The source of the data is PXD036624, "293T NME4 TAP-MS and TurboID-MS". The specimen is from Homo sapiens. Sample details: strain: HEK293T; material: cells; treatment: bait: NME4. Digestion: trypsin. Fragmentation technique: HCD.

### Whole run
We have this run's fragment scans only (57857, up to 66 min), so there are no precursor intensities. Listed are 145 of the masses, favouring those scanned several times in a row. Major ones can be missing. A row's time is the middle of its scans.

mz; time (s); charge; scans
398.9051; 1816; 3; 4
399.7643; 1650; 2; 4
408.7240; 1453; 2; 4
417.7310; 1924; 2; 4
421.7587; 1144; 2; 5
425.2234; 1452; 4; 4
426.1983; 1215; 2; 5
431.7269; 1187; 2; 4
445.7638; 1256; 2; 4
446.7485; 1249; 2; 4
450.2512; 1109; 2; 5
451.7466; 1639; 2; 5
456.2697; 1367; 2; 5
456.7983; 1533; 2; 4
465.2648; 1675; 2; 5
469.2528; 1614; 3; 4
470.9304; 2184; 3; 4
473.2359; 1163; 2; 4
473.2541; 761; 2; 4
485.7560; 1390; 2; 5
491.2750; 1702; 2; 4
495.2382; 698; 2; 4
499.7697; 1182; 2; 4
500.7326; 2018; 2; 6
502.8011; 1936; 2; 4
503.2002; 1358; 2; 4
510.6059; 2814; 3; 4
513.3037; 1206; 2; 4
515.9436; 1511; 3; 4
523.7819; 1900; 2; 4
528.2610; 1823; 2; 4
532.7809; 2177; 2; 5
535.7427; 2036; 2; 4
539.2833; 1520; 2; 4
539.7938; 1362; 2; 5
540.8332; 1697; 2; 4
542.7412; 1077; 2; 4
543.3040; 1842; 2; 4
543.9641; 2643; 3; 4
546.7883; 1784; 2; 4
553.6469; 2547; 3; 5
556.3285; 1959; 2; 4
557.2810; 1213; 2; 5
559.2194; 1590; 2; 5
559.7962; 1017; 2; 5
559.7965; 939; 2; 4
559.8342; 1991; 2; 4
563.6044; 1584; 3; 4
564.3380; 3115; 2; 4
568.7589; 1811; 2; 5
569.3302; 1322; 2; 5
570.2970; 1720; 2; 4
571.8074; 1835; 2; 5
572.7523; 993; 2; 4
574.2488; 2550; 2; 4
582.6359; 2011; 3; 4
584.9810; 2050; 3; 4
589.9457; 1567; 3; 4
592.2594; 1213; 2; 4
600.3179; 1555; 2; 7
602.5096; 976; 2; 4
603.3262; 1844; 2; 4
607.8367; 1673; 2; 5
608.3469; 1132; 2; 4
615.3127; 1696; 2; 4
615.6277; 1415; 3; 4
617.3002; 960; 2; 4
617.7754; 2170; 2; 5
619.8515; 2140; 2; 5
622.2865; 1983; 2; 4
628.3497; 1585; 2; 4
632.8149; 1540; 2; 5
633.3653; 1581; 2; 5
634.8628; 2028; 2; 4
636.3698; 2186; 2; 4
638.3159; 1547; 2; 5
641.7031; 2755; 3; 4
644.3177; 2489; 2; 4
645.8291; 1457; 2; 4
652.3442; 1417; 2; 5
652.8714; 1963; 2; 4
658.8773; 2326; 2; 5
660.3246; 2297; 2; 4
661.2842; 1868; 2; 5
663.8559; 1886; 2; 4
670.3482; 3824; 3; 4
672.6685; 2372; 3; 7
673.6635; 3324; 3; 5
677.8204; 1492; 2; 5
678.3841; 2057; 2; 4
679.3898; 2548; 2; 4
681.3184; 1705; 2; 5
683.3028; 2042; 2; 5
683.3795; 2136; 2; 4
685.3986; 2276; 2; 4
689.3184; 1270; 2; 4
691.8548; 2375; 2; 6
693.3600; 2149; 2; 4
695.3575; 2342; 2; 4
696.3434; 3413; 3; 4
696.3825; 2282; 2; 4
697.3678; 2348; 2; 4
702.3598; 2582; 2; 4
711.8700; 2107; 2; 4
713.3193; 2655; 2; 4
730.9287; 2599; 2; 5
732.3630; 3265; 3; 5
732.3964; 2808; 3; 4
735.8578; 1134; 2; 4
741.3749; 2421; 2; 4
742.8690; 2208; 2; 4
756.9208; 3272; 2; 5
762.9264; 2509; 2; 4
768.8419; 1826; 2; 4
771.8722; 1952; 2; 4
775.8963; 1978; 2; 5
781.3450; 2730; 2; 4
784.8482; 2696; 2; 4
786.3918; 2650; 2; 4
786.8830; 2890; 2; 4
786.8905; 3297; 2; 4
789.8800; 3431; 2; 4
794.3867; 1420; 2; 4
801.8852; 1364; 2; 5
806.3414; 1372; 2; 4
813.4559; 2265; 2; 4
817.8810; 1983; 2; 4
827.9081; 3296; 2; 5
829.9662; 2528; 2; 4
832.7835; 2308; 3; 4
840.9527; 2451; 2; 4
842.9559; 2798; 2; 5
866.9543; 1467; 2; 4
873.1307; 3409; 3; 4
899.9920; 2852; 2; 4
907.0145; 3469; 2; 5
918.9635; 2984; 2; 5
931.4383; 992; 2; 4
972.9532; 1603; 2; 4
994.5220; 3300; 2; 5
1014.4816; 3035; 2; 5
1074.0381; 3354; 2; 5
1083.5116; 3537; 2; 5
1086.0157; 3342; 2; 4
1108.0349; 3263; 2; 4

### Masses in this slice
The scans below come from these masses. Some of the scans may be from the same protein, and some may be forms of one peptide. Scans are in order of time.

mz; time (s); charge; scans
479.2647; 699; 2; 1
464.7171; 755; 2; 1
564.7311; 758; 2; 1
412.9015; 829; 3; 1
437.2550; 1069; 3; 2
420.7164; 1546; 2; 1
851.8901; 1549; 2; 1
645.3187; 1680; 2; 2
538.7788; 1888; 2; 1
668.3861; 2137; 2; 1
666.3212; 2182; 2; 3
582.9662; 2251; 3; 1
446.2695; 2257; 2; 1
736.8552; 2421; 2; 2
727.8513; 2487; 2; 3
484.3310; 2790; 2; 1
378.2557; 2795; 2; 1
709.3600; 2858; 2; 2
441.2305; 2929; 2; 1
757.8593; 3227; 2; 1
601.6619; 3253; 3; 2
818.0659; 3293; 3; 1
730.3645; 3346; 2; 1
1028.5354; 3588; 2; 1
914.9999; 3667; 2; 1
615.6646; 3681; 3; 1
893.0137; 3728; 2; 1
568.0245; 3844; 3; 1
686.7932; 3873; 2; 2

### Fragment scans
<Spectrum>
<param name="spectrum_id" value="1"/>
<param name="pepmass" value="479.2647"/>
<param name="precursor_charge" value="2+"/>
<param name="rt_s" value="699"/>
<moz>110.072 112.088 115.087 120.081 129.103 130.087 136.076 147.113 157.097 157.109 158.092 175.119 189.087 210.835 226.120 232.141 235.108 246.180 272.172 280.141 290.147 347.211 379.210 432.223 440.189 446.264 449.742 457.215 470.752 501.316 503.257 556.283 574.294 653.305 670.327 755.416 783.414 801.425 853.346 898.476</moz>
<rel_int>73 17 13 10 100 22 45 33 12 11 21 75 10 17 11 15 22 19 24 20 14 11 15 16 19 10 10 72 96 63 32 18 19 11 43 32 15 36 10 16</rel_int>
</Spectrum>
Assigned peaks: 470.752: prec-NH3++; 175.119: y1; 457.215: b5; 501.316: y4; 670.327: b7; 801.425: y8; 755.416: a8; 158.092: y1-NH3; 440.189: b5-NH3; 556.283: b6; 112.088: immonium R-NH3; 783.414: b8; 157.109: y1-H2O; 653.305: b7-NH3
Suggested sequence: RGGADVNIR
Match confidence: 99%
Protein: U1 small nuclear ribonucleoprotein 70 kDa (SNRNP70, P08621)

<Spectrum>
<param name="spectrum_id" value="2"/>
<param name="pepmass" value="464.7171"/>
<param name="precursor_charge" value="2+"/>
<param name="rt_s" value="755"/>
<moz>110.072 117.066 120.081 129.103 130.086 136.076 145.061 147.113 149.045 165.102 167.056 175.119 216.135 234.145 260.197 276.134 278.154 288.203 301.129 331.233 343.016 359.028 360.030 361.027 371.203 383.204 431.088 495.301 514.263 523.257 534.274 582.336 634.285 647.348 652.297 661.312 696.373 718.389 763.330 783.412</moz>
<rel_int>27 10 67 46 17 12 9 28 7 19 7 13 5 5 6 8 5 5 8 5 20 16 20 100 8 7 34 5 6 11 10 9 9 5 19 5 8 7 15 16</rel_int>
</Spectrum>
Assigned peaks: 120.081: immonium F; 129.103: y1-H2O; 147.113: y1; 652.297: y6; 130.086: y1-NH3; 763.330: y7-NH3; 523.257: y5; 634.285: y6-H2O; 276.134: b2; 278.154: y2
Suggested sequence: FQETGSMK as its M+1 isotope
Match confidence: 98%
Protein: Very large A-kinase anchor protein (CRYBG3, Q68DQ2)

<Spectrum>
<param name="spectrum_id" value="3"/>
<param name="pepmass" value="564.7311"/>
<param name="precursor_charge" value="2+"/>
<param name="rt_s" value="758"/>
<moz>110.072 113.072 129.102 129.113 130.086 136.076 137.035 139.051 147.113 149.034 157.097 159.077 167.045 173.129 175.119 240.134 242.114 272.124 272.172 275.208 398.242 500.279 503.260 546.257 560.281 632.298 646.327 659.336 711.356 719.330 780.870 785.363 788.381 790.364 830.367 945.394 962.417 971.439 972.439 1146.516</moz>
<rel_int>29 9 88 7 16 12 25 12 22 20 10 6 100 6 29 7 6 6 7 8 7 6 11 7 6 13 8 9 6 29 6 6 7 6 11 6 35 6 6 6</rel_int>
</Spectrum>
Assigned peaks: no ion series assigned
Suggested sequence: unidentified

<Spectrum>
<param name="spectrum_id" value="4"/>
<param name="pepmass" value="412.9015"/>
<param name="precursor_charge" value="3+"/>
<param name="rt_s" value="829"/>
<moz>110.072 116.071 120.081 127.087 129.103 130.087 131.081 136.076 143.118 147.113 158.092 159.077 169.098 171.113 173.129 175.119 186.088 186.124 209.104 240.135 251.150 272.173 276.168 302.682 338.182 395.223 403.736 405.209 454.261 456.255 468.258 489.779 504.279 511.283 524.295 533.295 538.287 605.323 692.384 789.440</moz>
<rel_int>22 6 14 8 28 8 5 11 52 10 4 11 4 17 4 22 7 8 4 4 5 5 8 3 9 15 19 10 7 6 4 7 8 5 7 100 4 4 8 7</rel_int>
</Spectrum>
Assigned peaks: no ion series assigned
Suggested sequence: no confident match

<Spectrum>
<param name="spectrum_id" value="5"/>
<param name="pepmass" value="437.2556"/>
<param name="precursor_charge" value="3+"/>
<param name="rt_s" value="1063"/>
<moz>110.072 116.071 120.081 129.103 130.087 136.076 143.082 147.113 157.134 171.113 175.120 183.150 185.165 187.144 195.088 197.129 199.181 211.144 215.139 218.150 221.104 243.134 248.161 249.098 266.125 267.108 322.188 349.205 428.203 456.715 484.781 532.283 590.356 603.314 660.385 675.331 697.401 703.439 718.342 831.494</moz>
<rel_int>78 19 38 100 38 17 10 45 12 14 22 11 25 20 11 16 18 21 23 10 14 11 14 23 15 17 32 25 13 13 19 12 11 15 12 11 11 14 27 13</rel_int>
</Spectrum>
Assigned peaks: 129.103: y1-H2O; 110.072: immonium H; 147.113: y1; 130.087: y1-NH3; 185.165: a2; 349.205: y3; 484.781: y8++; 116.071: y2-NH3++; 703.439: y6; 248.161: y2; 831.494: y7; 590.356: y5
Suggested sequence: VLEHQLLQTTK
Match confidence: 99%
Protein: Thioredoxin domain-containing protein 9 (TXNDC9, O14530)

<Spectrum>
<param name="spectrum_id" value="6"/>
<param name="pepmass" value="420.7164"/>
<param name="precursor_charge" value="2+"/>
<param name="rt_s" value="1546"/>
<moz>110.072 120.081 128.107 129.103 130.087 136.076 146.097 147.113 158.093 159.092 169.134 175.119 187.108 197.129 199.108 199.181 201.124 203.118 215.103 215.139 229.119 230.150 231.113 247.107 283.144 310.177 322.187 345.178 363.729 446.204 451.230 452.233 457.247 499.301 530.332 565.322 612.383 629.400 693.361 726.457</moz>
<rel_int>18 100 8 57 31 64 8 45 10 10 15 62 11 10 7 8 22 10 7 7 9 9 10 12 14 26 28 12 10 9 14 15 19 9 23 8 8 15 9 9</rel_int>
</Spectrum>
Assigned peaks: 120.081: immonium F; 129.103: y1-H2O; 147.113: y1; 130.087: y1-NH3; 231.113: b2; 203.118: a2; 446.204: b4; 230.150: y2-H2O; 146.097: a1
Suggested sequence: [Delta:H(2)C(2)]-FGTNFTK
Match confidence: 80%
Protein: Thioredoxin domain-containing protein 9 (TXNDC9, O14530), if the peptide is right

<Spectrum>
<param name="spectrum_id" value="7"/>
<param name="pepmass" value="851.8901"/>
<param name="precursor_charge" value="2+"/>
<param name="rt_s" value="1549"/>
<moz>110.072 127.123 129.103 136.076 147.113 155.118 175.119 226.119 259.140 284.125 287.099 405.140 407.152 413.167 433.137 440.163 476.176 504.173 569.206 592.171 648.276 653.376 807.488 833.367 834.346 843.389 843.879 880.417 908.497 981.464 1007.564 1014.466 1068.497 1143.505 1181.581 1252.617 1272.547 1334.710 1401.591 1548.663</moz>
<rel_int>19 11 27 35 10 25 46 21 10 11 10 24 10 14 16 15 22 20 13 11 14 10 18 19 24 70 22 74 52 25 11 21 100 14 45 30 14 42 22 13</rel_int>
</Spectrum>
Assigned peaks: 175.119: y1; 136.076: immonium Y; 155.118: b1; 1401.591: y12; 1014.466: y9; 1272.547: y11; 1143.505: y10; 1548.663: y13; 127.123: a1
Suggested sequence: [Delta:H(2)C(2)]-KFEEEGNPYYSSAR
Match confidence: 85%
Protein: Methylcrotonoyl-CoA carboxylase beta chain, mitochondrial (MCCC2, Q9HCC0)

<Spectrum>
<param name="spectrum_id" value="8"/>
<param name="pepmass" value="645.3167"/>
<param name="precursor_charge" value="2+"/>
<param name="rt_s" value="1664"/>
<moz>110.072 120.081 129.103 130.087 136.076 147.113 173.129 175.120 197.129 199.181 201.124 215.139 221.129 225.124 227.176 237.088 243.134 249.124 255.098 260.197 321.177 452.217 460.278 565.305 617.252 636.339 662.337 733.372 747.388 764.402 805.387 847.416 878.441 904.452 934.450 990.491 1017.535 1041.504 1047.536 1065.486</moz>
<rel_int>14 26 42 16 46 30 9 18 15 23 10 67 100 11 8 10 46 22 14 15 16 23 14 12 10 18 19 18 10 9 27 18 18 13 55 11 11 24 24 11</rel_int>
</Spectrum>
Assigned peaks: 221.129: a2; 136.076: immonium Y; 129.103: y1-H2O; 147.113: y1; 120.081: immonium F; 1041.504: y9; 452.217: y4; 249.124: b2; 636.339: y6; 878.441: y8; 321.177: y3; 130.087: y1-NH3; 565.305: y5; 764.402: y7
Suggested sequence: TFYNQAIMSSK
Match confidence: 99%
Protein: Methylcrotonoyl-CoA carboxylase beta chain, mitochondrial (MCCC2, Q9HCC0)
Apparently also in the isolation window: ELISNASDALEK, 2+, precursor 645.33. Ions: 243.134: b2; 460.278: y4; 662.337: y6; 733.372: y7; 847.416: y8; 934.450: y9; 1047.536: y10

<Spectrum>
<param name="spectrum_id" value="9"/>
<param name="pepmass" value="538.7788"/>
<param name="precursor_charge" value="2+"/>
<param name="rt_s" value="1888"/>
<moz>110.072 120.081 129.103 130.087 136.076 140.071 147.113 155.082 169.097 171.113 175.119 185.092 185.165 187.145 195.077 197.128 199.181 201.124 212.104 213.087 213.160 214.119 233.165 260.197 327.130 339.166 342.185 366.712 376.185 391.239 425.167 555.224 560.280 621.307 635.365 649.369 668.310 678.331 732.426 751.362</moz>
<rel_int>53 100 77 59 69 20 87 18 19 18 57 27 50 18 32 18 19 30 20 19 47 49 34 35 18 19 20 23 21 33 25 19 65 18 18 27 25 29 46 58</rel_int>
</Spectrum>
Assigned peaks: 147.113: y1; 129.103: y1-H2O; 130.087: y1-NH3; 260.197: y2; 391.239: y3; 425.167: b4-NH3; 668.310: b6-H2O; 366.712: y6++; 212.104: b2-H2O; 342.185: internal-PMI; 555.224: b5-H2O; 213.087: b2-NH3; 327.130: b3-H2O; 635.365: y5
Suggested sequence: QTDPMIMLK
Match confidence: 99%
Protein: WD40 repeat-containing protein SMU1 (SMU1, Q2TAY7)

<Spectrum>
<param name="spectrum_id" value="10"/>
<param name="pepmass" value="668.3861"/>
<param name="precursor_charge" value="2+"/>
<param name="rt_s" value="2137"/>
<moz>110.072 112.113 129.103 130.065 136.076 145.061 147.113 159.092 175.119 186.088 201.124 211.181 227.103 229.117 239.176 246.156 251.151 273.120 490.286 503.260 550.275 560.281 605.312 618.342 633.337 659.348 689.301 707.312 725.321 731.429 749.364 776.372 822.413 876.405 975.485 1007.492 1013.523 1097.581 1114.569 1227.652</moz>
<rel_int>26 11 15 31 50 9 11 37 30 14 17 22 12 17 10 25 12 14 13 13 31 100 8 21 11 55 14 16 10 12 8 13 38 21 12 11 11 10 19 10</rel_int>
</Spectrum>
Assigned peaks: no ion series assigned
Suggested sequence: unknown

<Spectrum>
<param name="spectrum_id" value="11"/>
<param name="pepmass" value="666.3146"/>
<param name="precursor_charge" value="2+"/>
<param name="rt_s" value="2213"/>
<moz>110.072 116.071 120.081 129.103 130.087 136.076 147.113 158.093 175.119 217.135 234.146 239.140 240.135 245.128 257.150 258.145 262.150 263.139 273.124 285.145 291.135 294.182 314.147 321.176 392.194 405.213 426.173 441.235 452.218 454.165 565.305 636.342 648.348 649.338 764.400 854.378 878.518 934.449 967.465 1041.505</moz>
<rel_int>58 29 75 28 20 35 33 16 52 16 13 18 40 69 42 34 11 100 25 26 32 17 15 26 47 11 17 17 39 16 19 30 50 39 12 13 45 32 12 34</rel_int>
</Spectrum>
Compared with scan 8, the neutral mass is about 42.00 Da heavier. Recurring here: that scan's y1, y3, y4, y5, y6, y7 and y9.
Assigned peaks: 263.139: a2; 120.081: immonium F; 452.218: y4; 136.076: immonium Y; 1041.505: y9; 147.113: y1; 291.135: b2; 636.342: y6; 116.071: a1; 129.103: y1-H2O; 321.176: y3; 273.124: b2-H2O; 130.087: y1-NH3; 565.305: y5; 314.147: internal-NQA; 234.146: y2; 764.400: y7
Suggested sequence: [Acetyl]-TFYNQAIMSSK
Match confidence: 85%
Protein: Methylcrotonoyl-CoA carboxylase beta chain, mitochondrial (MCCC2, Q9HCC0)

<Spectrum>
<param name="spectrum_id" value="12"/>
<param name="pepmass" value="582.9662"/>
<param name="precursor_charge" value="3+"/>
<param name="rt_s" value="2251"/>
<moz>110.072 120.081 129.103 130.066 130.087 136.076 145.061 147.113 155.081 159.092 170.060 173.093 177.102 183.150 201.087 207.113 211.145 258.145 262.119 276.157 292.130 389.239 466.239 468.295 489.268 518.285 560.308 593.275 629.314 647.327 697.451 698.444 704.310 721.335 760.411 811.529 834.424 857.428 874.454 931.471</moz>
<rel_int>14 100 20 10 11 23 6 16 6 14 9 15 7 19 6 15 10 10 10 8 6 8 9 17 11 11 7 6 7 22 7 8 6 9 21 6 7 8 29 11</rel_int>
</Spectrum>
Assigned peaks: 129.103: y1-H2O; 147.113: y1; 159.092: immonium W; 110.072: immonium H; 489.268: y5; 130.087: y1-NH3; 560.308: y6
Suggested sequence: WPPLVNDDIHAPGTSK
Match confidence: 60%
Protein: Very large A-kinase anchor protein (CRYBG3, Q68DQ2), if the peptide is right
Apparently also in the isolation window: SGFNLEELEK, 2+, precursor 583.29. Ions: 145.061: b2; 276.157: y2; 292.130: b3; 389.239: y3; 518.285: y4; 647.327: y5; 760.411: y6; 874.454: y7

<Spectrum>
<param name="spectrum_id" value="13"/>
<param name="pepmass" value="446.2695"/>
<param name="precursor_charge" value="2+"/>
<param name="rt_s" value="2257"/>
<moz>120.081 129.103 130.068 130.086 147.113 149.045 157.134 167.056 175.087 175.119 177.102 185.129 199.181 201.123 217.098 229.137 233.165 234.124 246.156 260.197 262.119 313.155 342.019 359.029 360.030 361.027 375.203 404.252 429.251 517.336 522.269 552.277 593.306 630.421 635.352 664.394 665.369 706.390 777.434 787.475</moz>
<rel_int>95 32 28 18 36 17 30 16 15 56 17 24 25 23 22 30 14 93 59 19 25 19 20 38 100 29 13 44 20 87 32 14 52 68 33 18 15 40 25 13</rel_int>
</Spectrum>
Assigned peaks: 120.081: immonium F; 234.124: a2; 517.336: y5; 630.421: y6; 404.252: y4; 147.113: y1; 129.103: y1-H2O; 262.119: b2; 260.197: y2; 130.086: y1-NH3; 375.203: b3
Suggested sequence: NFILGSLK
Match confidence: 98%
Protein: Very large A-kinase anchor protein (CRYBG3, Q68DQ2)

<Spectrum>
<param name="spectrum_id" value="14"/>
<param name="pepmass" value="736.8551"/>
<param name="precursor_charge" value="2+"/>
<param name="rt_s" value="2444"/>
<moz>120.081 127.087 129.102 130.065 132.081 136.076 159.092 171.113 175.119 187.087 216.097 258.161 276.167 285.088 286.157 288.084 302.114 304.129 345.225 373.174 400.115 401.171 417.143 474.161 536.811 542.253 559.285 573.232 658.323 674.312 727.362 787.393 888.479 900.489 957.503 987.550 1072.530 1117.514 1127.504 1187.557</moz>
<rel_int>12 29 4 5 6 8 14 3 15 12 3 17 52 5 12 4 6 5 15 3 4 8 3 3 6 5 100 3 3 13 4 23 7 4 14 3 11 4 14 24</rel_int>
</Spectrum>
Assigned peaks: 559.285: y5; 276.167: y2; 1187.557: y11; 787.393: y7; 258.161: a2; 175.119: y1; 159.092: immonium W; 957.503: y9; 674.312: y6; 286.157: b2; 1072.530: y10; 401.171: internal-DDGI; 302.114: internal-WD; 542.253: y5-NH3; 288.084: internal-DDG; 900.489: y8; 573.232: b5; 474.161: internal-WDDG; 171.113: internal-GI; 417.143: internal-WDD
Suggested sequence: VWDDGIIDPADTR
Match confidence: 99%
Protein: Methylcrotonoyl-CoA carboxylase beta chain, mitochondrial (MCCC2, Q9HCC0)

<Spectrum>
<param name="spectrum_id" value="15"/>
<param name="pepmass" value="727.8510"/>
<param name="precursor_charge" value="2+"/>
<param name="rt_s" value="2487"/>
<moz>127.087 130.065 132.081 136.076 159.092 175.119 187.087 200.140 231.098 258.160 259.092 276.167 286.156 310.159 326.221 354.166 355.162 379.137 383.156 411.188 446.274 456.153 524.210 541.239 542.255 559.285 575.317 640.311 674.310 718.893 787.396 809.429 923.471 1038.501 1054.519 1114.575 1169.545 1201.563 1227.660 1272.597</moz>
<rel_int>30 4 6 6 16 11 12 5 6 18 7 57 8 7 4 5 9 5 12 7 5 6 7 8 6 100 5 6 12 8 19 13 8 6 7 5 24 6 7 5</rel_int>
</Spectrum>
Relative to scan 14, the neutral mass is about 18.01 Da lighter. Recurring here: that scan's b2, y1, y2, y5, y6 and y7. Shifted by that mass: scan 14's y10 to 1054.519, y11 to 1169.545.
Assigned peaks: 559.285: y5; 276.167: y2; 1169.545: y11; 787.396: y7; 258.160: a2; 159.092: immonium W; 674.310: y6; 383.156: internal-DD[Dehydrated]GI; 175.119: y1; 286.156: b2; 1054.519: y10; 456.153: internal-WDD[Dehydrated]G; 542.255: y5-NH3
Suggested sequence: VWDD[Dehydrated]GIIDPADTR
Match confidence: 80%
Competing matches: VWD[Dehydrated]DGIIDPADTR (prob. 5%)
The fragments leave the site open.
Protein: Methylcrotonoyl-CoA carboxylase beta chain, mitochondrial (MCCC2, Q9HCC0)

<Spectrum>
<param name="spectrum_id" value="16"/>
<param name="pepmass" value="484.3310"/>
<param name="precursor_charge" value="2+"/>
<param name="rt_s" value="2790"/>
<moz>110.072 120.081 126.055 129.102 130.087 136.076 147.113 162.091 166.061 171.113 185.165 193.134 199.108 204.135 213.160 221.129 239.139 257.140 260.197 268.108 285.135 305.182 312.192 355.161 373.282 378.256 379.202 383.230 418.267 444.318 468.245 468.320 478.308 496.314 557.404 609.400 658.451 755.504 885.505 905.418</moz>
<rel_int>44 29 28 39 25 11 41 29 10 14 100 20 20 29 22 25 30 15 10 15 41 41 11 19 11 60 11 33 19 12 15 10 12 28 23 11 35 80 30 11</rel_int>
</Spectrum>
Assigned peaks: 185.165: a2; 755.504: y7; 378.256: y7++; 147.113: y1; 129.102: y1-H2O; 658.451: y6; 383.230: internal-PTLA; 496.314: internal-PTLAL; 130.087: y1-NH3; 557.404: y5; 213.160: b2; 444.318: y4; 609.400: internal-PTLALL; 373.282: y3; 312.192: internal-IPT; 260.197: y2
Suggested sequence: VIPTLALLK
Match confidence: 99%
Protein: Thioredoxin domain-containing protein 9 (TXNDC9, O14530)

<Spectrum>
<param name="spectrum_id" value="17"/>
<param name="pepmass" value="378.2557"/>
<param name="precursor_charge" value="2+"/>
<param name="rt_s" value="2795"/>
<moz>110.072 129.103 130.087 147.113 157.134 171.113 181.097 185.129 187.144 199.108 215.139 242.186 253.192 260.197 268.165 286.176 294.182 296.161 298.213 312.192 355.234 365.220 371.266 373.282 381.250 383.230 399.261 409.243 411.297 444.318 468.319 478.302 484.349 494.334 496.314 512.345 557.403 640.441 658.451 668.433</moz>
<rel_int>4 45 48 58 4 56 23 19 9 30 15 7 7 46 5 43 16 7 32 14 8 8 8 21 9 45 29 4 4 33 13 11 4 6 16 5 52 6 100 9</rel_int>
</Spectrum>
Relative to scan 16, the neutral mass is about 212.15 Da lighter. The peaks in common include that scan's y1, y2, y3, y4, y5 and y6.
Assigned peaks: 658.451: y6; 147.113: y1; 171.113: a2; 557.403: y5; 130.087: y1-NH3; 260.197: y2; 129.103: y1-H2O; 383.230: b4; 286.176: internal-TLA; 444.318: y4; 298.213: internal-LAL; 199.108: b2; 399.261: internal-TLAL; 181.097: b2-H2O; 373.282: y3; 185.129: internal-LA; 294.182: b3-H2O; 496.314: b5; 215.139: internal-TL; 312.192: b3; 468.319: a5; 478.302: b5-H2O; 187.144: internal-TL-CO; 365.220: b4-H2O; 355.234: a4; 242.186: y2-H2O; 640.441: y6-H2O; 268.165: internal-TLA-H2O; 411.297: internal-LALL; 157.134: internal-LA-CO
Suggested sequence: PTLALLK
Match confidence: 99%
Protein: Thioredoxin domain-containing protein 9 (TXNDC9, O14530)

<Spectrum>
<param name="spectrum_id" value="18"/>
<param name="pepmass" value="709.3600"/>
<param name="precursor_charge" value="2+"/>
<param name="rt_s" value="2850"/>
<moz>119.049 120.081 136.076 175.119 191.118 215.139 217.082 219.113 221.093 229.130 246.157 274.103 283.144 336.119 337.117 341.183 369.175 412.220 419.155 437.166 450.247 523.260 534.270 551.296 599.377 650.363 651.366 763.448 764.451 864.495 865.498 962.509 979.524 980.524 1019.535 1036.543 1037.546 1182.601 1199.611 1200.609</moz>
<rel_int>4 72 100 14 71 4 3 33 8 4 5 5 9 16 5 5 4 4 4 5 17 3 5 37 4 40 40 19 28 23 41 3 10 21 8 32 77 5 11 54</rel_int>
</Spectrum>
Assigned peaks: 136.076: immonium Y; 120.081: immonium F; 191.118: a2; 650.363: y6; 551.296: y5; 219.113: b2; 1036.543: y10; 864.495: y8; 763.448: y7; 450.247: y4; 336.119: internal-YGD; 175.119: y1; 1199.611: y11; 979.524: y9; 221.093: internal-YG; 246.157: y2; 437.166: internal-YGDT; 274.103: internal-GDT; 534.270: y5-NH3; 229.130: y2-NH3; 215.139: internal-TL; 217.082: internal-DT
Suggested sequence: AFYGDTLVTGFAR
Match confidence: 99%
Protein: Methylcrotonoyl-CoA carboxylase beta chain, mitochondrial (MCCC2, Q9HCC0)

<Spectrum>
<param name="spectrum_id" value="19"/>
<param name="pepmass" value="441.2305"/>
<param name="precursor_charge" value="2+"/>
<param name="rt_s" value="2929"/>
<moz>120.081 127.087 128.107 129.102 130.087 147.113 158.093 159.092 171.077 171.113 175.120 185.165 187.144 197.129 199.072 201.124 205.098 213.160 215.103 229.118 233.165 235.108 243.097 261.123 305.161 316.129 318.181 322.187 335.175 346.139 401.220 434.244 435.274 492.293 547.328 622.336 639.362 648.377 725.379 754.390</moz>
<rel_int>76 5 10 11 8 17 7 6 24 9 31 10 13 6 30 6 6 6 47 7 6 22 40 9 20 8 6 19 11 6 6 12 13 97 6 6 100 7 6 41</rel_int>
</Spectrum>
Assigned peaks: 639.362: y5; 492.293: y4; 120.081: immonium F; 215.103: a2; 754.390: y6; 243.097: b2; 175.120: y1; 305.161: y2-NH3; 322.187: y2; 435.274: y3; 171.113: internal-GI; 158.093: y1-NH3; 205.098: internal-FG; 622.336: y5-NH3; 318.181: internal-FGI
Suggested sequence: [Delta:H(2)C(2)]-TDFGIFR
Match confidence: 85%
Protein: Methylcrotonoyl-CoA carboxylase beta chain, mitochondrial (MCCC2, Q9HCC0)

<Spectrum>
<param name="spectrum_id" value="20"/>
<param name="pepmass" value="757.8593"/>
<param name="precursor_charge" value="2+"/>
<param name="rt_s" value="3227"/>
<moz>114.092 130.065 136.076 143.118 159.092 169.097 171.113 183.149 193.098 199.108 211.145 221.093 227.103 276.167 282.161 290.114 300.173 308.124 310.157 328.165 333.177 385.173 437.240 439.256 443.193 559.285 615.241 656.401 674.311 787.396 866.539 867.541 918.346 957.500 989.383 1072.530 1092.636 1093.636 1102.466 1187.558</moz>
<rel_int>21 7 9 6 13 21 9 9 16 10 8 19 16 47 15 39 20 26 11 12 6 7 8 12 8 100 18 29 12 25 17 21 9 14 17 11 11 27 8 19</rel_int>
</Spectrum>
Against scan 14, this peptide measures about 42.01 Da heavier. Recurring here: scan 14's y2, y5, y6, y7, y9, y10 and y11. Shifted by that mass: that scan's b2 to 328.165, b5 to 615.241.
Assigned peaks: 559.285: y5; 276.167: y2; 787.396: y7; 114.092: a1; 169.097: internal-PA; 300.173: a2; 1187.558: y11; 615.241: b5; 957.500: y9; 159.092: immonium W; 439.256: internal-IIDP; 674.311: y6; 328.165: b2; 1072.530: y10; 310.157: b2-H2O; 171.113: internal-GI; 443.193: b3; 385.173: internal-PADT; 143.118: internal-GI-CO
Suggested sequence: [Acetyl]-VWDDGIIDPADTR
Match confidence: 85%
Protein: Methylcrotonoyl-CoA carboxylase beta chain, mitochondrial (MCCC2, Q9HCC0)

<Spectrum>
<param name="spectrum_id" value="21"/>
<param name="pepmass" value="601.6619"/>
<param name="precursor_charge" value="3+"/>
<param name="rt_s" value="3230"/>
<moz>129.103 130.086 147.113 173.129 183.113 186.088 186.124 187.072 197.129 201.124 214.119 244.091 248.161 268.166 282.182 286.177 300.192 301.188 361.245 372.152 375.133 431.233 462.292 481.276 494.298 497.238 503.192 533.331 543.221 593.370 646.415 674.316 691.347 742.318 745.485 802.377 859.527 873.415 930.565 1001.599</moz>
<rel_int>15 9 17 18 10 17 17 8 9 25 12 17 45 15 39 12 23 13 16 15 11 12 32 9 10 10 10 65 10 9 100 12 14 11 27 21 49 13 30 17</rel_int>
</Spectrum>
Assigned peaks: 646.415: y6; 533.331: y5; 859.527: y8; 248.161: y2; 282.182: b3-H2O; 462.292: y4; 930.565: y9; 745.485: y7; 201.124: b2; 300.192: b3; 802.377: b8; 173.129: a2; 1001.599: y10; 244.091: internal-GGE; 186.088: internal-AN; 186.124: internal-NV-CO; 147.113: y1; 361.245: y3; 268.166: internal-LAT-H2O; 372.152: internal-GGEQ; 129.103: y1-H2O; 873.415: b9; 286.177: internal-LAT; 674.316: b7; 214.119: internal-NV; 431.233: b4; 375.133: internal-MGGE; 183.113: b2-H2O; 130.086: y1-NH3; 187.072: internal-GE
Suggested sequence: ISVMGGEQAANVLATITK
Match confidence: 99%
Protein: Methylcrotonoyl-CoA carboxylase beta chain, mitochondrial (MCCC2, Q9HCC0)

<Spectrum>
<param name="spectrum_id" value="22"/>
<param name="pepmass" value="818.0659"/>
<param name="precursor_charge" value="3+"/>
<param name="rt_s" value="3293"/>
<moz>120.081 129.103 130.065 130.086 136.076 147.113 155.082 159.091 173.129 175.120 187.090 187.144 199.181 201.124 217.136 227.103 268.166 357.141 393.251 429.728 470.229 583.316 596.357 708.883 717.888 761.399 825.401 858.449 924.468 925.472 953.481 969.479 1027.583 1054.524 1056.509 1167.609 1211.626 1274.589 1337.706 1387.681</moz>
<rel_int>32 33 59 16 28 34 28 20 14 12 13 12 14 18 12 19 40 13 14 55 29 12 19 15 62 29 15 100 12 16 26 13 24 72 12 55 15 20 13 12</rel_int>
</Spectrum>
Assigned peaks: 858.449: y7; 429.728: y7++; 147.113: y1; 129.103: y1-H2O; 120.081: immonium F; 761.399: y6; 136.076: immonium Y; 130.086: y1-NH3; 969.479: y8-H2O
Suggested sequence: LGSSDILNYSGNLMEPPFQNQK
Match confidence: 60%
Protein: Thioredoxin domain-containing protein 9 (TXNDC9, O14530), if the peptide is right
Apparently also in the isolation window: SDPGLLTNTMDVFVK, 2+, precursor 818.92. Ions: 357.141: b4; 393.251: y3; 470.229: b5; 953.481: y8; 1054.524: y9; 1167.609: y10

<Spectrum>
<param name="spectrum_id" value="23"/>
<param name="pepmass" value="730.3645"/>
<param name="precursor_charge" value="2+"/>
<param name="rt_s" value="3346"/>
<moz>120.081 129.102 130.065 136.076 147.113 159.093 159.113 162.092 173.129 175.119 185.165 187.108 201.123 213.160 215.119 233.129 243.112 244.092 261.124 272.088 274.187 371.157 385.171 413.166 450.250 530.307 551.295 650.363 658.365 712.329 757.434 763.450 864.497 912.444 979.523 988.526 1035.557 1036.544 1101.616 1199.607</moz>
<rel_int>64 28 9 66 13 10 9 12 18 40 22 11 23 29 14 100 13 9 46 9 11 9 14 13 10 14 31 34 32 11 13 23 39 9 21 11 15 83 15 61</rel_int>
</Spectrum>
Relative to scan 18, the neutral mass is about 42.01 Da heavier. Shared peaks include that scan's y4, y5, y6, y7, y8, y9, y10 and y11. Moved by the same mass: that scan's b2 to 261.124.
Assigned peaks: 233.129: a2; 1036.544: y10; 136.076: immonium Y; 120.081: immonium F; 1199.607: y11; 261.124: b2; 175.119: y1; 864.497: y8; 650.363: y6; 551.295: y5; 213.160: internal-LV; 763.450: y7; 201.123: internal-VT; 185.165: internal-LV-CO; 979.523: y9; 173.129: internal-VT-CO; 243.112: b2-H2O; 450.250: y4
Suggested sequence: [Acetyl]-AFYGDTLVTGFAR
Match confidence: 75%
Protein: Methylcrotonoyl-CoA carboxylase beta chain, mitochondrial (MCCC2, Q9HCC0), if the peptide is right

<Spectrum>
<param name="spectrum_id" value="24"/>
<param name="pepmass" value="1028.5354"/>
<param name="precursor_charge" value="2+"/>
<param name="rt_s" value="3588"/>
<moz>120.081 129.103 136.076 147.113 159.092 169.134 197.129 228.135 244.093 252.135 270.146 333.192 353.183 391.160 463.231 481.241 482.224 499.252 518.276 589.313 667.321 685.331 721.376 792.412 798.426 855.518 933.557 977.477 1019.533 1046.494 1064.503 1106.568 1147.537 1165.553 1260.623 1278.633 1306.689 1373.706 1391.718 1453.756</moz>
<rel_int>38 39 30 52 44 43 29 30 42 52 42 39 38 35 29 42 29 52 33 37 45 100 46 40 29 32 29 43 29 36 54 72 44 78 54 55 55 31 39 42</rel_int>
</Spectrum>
Assigned peaks: 1106.568: y11; 1306.689: y13; 147.113: y1; 721.376: y7; 1453.756: y14; 792.412: y8; 129.103: y1-H2O; 120.081: immonium F; 391.160: internal-NEF; 1019.533: y10
Suggested sequence: VLNEFFSLSNLASGTESIK
Match confidence: 90%
Protein: Very large A-kinase anchor protein (CRYBG3, Q68DQ2)

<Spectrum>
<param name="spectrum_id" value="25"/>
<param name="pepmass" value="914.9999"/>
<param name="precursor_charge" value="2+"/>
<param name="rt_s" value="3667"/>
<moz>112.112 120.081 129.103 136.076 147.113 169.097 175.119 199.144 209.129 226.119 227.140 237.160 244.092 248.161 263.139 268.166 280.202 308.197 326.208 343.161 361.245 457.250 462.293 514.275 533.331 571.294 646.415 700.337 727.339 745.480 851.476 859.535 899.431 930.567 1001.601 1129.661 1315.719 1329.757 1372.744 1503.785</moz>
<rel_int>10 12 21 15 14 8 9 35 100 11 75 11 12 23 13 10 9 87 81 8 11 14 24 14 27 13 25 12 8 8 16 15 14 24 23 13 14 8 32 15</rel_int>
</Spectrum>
Compared with scan 21, this peptide measures about 26.02 Da heavier. Shared peaks include that scan's y2, y3, y4, y5, y6, y7, y9 and y10. Shifted by that mass: scan 21's b2 to 227.140, b3 to 326.208, b4 to 457.250, b7 to 700.337, b9 to 899.431.
Assigned peaks: 209.129: b2-H2O; 308.197: b3-H2O; 326.208: b3; 227.140: b2; 199.144: a2; 1372.744: y14; 533.331: y5; 646.415: y6; 930.567: y9; 462.293: y4; 1001.601: y10; 248.161: y2; 129.103: y1-H2O; 1503.785: y15; 514.275: b5; 1315.719: y13; 147.113: y1; 899.431: b9; 457.250: b4; 571.294: b6; 1129.661: y11; 244.092: internal-GGE; 700.337: b7; 361.245: y3; 112.112: a1; 745.480: y7
Suggested sequence: [Delta:H(2)C(2)]-ISVMGGEQAANVLATITK
Match confidence: 90%
Protein: Methylcrotonoyl-CoA carboxylase beta chain, mitochondrial (MCCC2, Q9HCC0)

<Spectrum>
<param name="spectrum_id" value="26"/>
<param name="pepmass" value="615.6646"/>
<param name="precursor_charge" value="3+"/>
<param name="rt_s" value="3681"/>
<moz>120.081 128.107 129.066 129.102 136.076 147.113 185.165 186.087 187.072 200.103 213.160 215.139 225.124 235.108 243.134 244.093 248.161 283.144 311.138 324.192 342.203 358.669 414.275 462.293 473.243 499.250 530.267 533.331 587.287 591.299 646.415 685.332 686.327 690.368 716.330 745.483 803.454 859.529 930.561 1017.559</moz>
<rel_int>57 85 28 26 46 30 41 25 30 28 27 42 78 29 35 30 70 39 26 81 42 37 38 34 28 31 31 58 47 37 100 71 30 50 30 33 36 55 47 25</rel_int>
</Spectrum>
Against scan 21, the neutral mass is about 42.01 Da heavier. Recurring here: that scan's y1, y2, y4, y5, y6, y7, y8 and y9. Moved by the same mass: scan 21's b2 to 243.134, b3 to 342.203, b4 to 473.243, b7 to 716.330.
Assigned peaks: 646.415: y6; 128.107: a1; 324.192: b3-H2O; 225.124: b2-H2O; 248.161: y2; 533.331: y5; 859.529: y8; 930.561: y9; 587.287: b6; 215.139: a2; 342.203: b3; 185.165: internal-VL-CO; 243.134: b2; 462.293: y4; 745.483: y7; 530.267: b5; 716.330: b7; 244.093: internal-GGE; 147.113: y1; 187.072: internal-GE; 200.103: internal-QA; 473.243: b4; 213.160: internal-VL; 129.102: y1-H2O; 186.087: internal-AN
Suggested sequence: [Acetyl]-ISVMGGEQAANVLATITK
Match confidence: 90%
Protein: Methylcrotonoyl-CoA carboxylase beta chain, mitochondrial (MCCC2, Q9HCC0)

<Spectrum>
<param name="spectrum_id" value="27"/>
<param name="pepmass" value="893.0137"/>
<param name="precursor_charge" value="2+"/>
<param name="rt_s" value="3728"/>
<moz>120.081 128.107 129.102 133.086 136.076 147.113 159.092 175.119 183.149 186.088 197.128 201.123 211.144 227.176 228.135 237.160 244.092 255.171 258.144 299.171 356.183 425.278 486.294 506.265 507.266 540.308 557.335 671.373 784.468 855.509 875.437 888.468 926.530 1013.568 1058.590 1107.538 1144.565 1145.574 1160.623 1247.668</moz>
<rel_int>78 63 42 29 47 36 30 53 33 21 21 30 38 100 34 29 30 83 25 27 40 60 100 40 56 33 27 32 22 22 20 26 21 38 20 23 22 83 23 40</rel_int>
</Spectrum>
Assigned peaks: 486.294: y4; 227.176: a2; 255.171: b2; 120.081: immonium F; 128.107: a1; 425.278: b4; 129.102: y1-H2O; 1247.668: y12; 1013.568: y10; 211.144: internal-PI; 147.113: y1; 228.135: internal-LN; 183.149: internal-PI-CO; 540.308: y5-NH3; 671.373: y6; 201.123: internal-LS; 237.160: b2-H2O; 299.171: internal-ALN; 557.335: y5; 258.144: y2-H2O; 1160.623: y11; 855.509: y8; 784.468: y7; 926.530: y9; 186.088: internal-NA
Suggested sequence: [Acetyl]-LVLGLSFSAALNAPIEK
Match confidence: 80%
Protein: Methylcrotonoyl-CoA carboxylase beta chain, mitochondrial (MCCC2, Q9HCC0), if the peptide is right

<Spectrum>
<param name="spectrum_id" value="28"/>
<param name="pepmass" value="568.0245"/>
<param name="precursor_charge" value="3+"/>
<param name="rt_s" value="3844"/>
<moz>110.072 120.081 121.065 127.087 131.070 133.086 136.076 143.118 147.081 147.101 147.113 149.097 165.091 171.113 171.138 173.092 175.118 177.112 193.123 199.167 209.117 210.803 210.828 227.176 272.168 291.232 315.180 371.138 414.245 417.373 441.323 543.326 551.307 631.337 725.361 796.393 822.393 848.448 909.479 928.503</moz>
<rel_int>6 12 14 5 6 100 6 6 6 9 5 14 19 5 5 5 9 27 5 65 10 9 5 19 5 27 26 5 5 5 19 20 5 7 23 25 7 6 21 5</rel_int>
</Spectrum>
Assigned peaks: no ion series assigned
Suggested sequence: no peptide assigned

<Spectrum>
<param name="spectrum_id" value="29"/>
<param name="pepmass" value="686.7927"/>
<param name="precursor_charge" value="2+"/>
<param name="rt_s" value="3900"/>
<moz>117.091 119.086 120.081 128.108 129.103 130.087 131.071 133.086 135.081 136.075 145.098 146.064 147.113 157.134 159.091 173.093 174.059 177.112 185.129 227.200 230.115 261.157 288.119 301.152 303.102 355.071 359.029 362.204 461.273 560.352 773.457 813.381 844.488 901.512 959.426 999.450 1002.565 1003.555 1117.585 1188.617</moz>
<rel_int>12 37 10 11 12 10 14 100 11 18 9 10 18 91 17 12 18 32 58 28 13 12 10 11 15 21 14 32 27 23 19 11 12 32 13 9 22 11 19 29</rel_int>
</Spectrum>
Assigned peaks: 174.059: b1; 147.113: y1; 303.102: b2; 129.103: y1-H2O; 813.381: y7; 146.064: a1; 120.081: immonium F; 130.087: y1-NH3; 999.450: y9
Suggested sequence: [Acetyl]-MEADASVDMFSK
Match confidence: 90%
Protein: Thioredoxin domain-containing protein 9 (TXNDC9, O14530)

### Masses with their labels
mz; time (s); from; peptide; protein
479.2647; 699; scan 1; RGGADVNIR; SNRNP70
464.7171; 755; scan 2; FQETGSMK as its M+1 isotope; CRYBG3
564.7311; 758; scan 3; unknown; -
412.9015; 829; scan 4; unknown; -
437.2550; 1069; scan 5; VLEHQLLQTTK; TXNDC9
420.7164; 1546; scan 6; [Delta:H(2)C(2)]-FGTNFTK (uncertain); TXNDC9, if the peptide is right
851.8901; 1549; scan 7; [Delta:H(2)C(2)]-KFEEEGNPYYSSAR; MCCC2
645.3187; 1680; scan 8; TFYNQAIMSSK; MCCC2
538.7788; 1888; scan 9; QTDPMIMLK; SMU1
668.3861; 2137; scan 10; unknown; -
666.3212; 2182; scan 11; [Acetyl]-TFYNQAIMSSK; MCCC2
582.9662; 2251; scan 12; WPPLVNDDIHAPGTSK (uncertain); CRYBG3, if the peptide is right
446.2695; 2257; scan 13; NFILGSLK; CRYBG3
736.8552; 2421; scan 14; VWDDGIIDPADTR; MCCC2
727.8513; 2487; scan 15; VWDD[Dehydrated]GIIDPADTR (site uncertain); MCCC2
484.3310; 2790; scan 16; VIPTLALLK; TXNDC9
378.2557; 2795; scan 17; PTLALLK; TXNDC9
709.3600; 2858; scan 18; AFYGDTLVTGFAR; MCCC2
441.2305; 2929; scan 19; [Delta:H(2)C(2)]-TDFGIFR; MCCC2
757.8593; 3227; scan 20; [Acetyl]-VWDDGIIDPADTR; MCCC2
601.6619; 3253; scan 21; ISVMGGEQAANVLATITK; MCCC2
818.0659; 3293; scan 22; LGSSDILNYSGNLMEPPFQNQK (uncertain); TXNDC9, if the peptide is right
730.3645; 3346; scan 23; [Acetyl]-AFYGDTLVTGFAR (uncertain); MCCC2, if the peptide is right
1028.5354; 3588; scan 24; VLNEFFSLSNLASGTESIK; CRYBG3
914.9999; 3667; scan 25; [Delta:H(2)C(2)]-ISVMGGEQAANVLATITK; MCCC2
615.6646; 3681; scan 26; [Acetyl]-ISVMGGEQAANVLATITK; MCCC2
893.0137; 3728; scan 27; [Acetyl]-LVLGLSFSAALNAPIEK (uncertain); MCCC2, if the peptide is right
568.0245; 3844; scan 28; unknown; -
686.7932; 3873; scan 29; [Acetyl]-MEADASVDMFSK; TXNDC9

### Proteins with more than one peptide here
- Scans 2, 13 and 24: 3 peptides of Very large A-kinase anchor protein (CRYBG3, Q68DQ2). These scans cover residues 997-1004, 1376-1394 and 2373-2380 of its 2970 residues. Scan 12 may belong here too.
- Scans 5, 16, 17 and 29: 4 peptides of Thioredoxin domain-containing protein 9 (TXNDC9, O14530). These scans cover residues 1-23 and 142-150 of its 226 residues. Scans 6 and 22 may belong here too.
- Scans 7, 8, 11, 14, 15, 18, 19, 20, 21, 25 and 26: 6 peptides of Methylcrotonoyl-CoA carboxylase beta chain, mitochondrial (MCCC2, Q9HCC0). These scans cover residues 194-204, 349-361, 470-487, 512-538 and 556-562 of its 563 residues. Scans 23 and 27 may belong here too.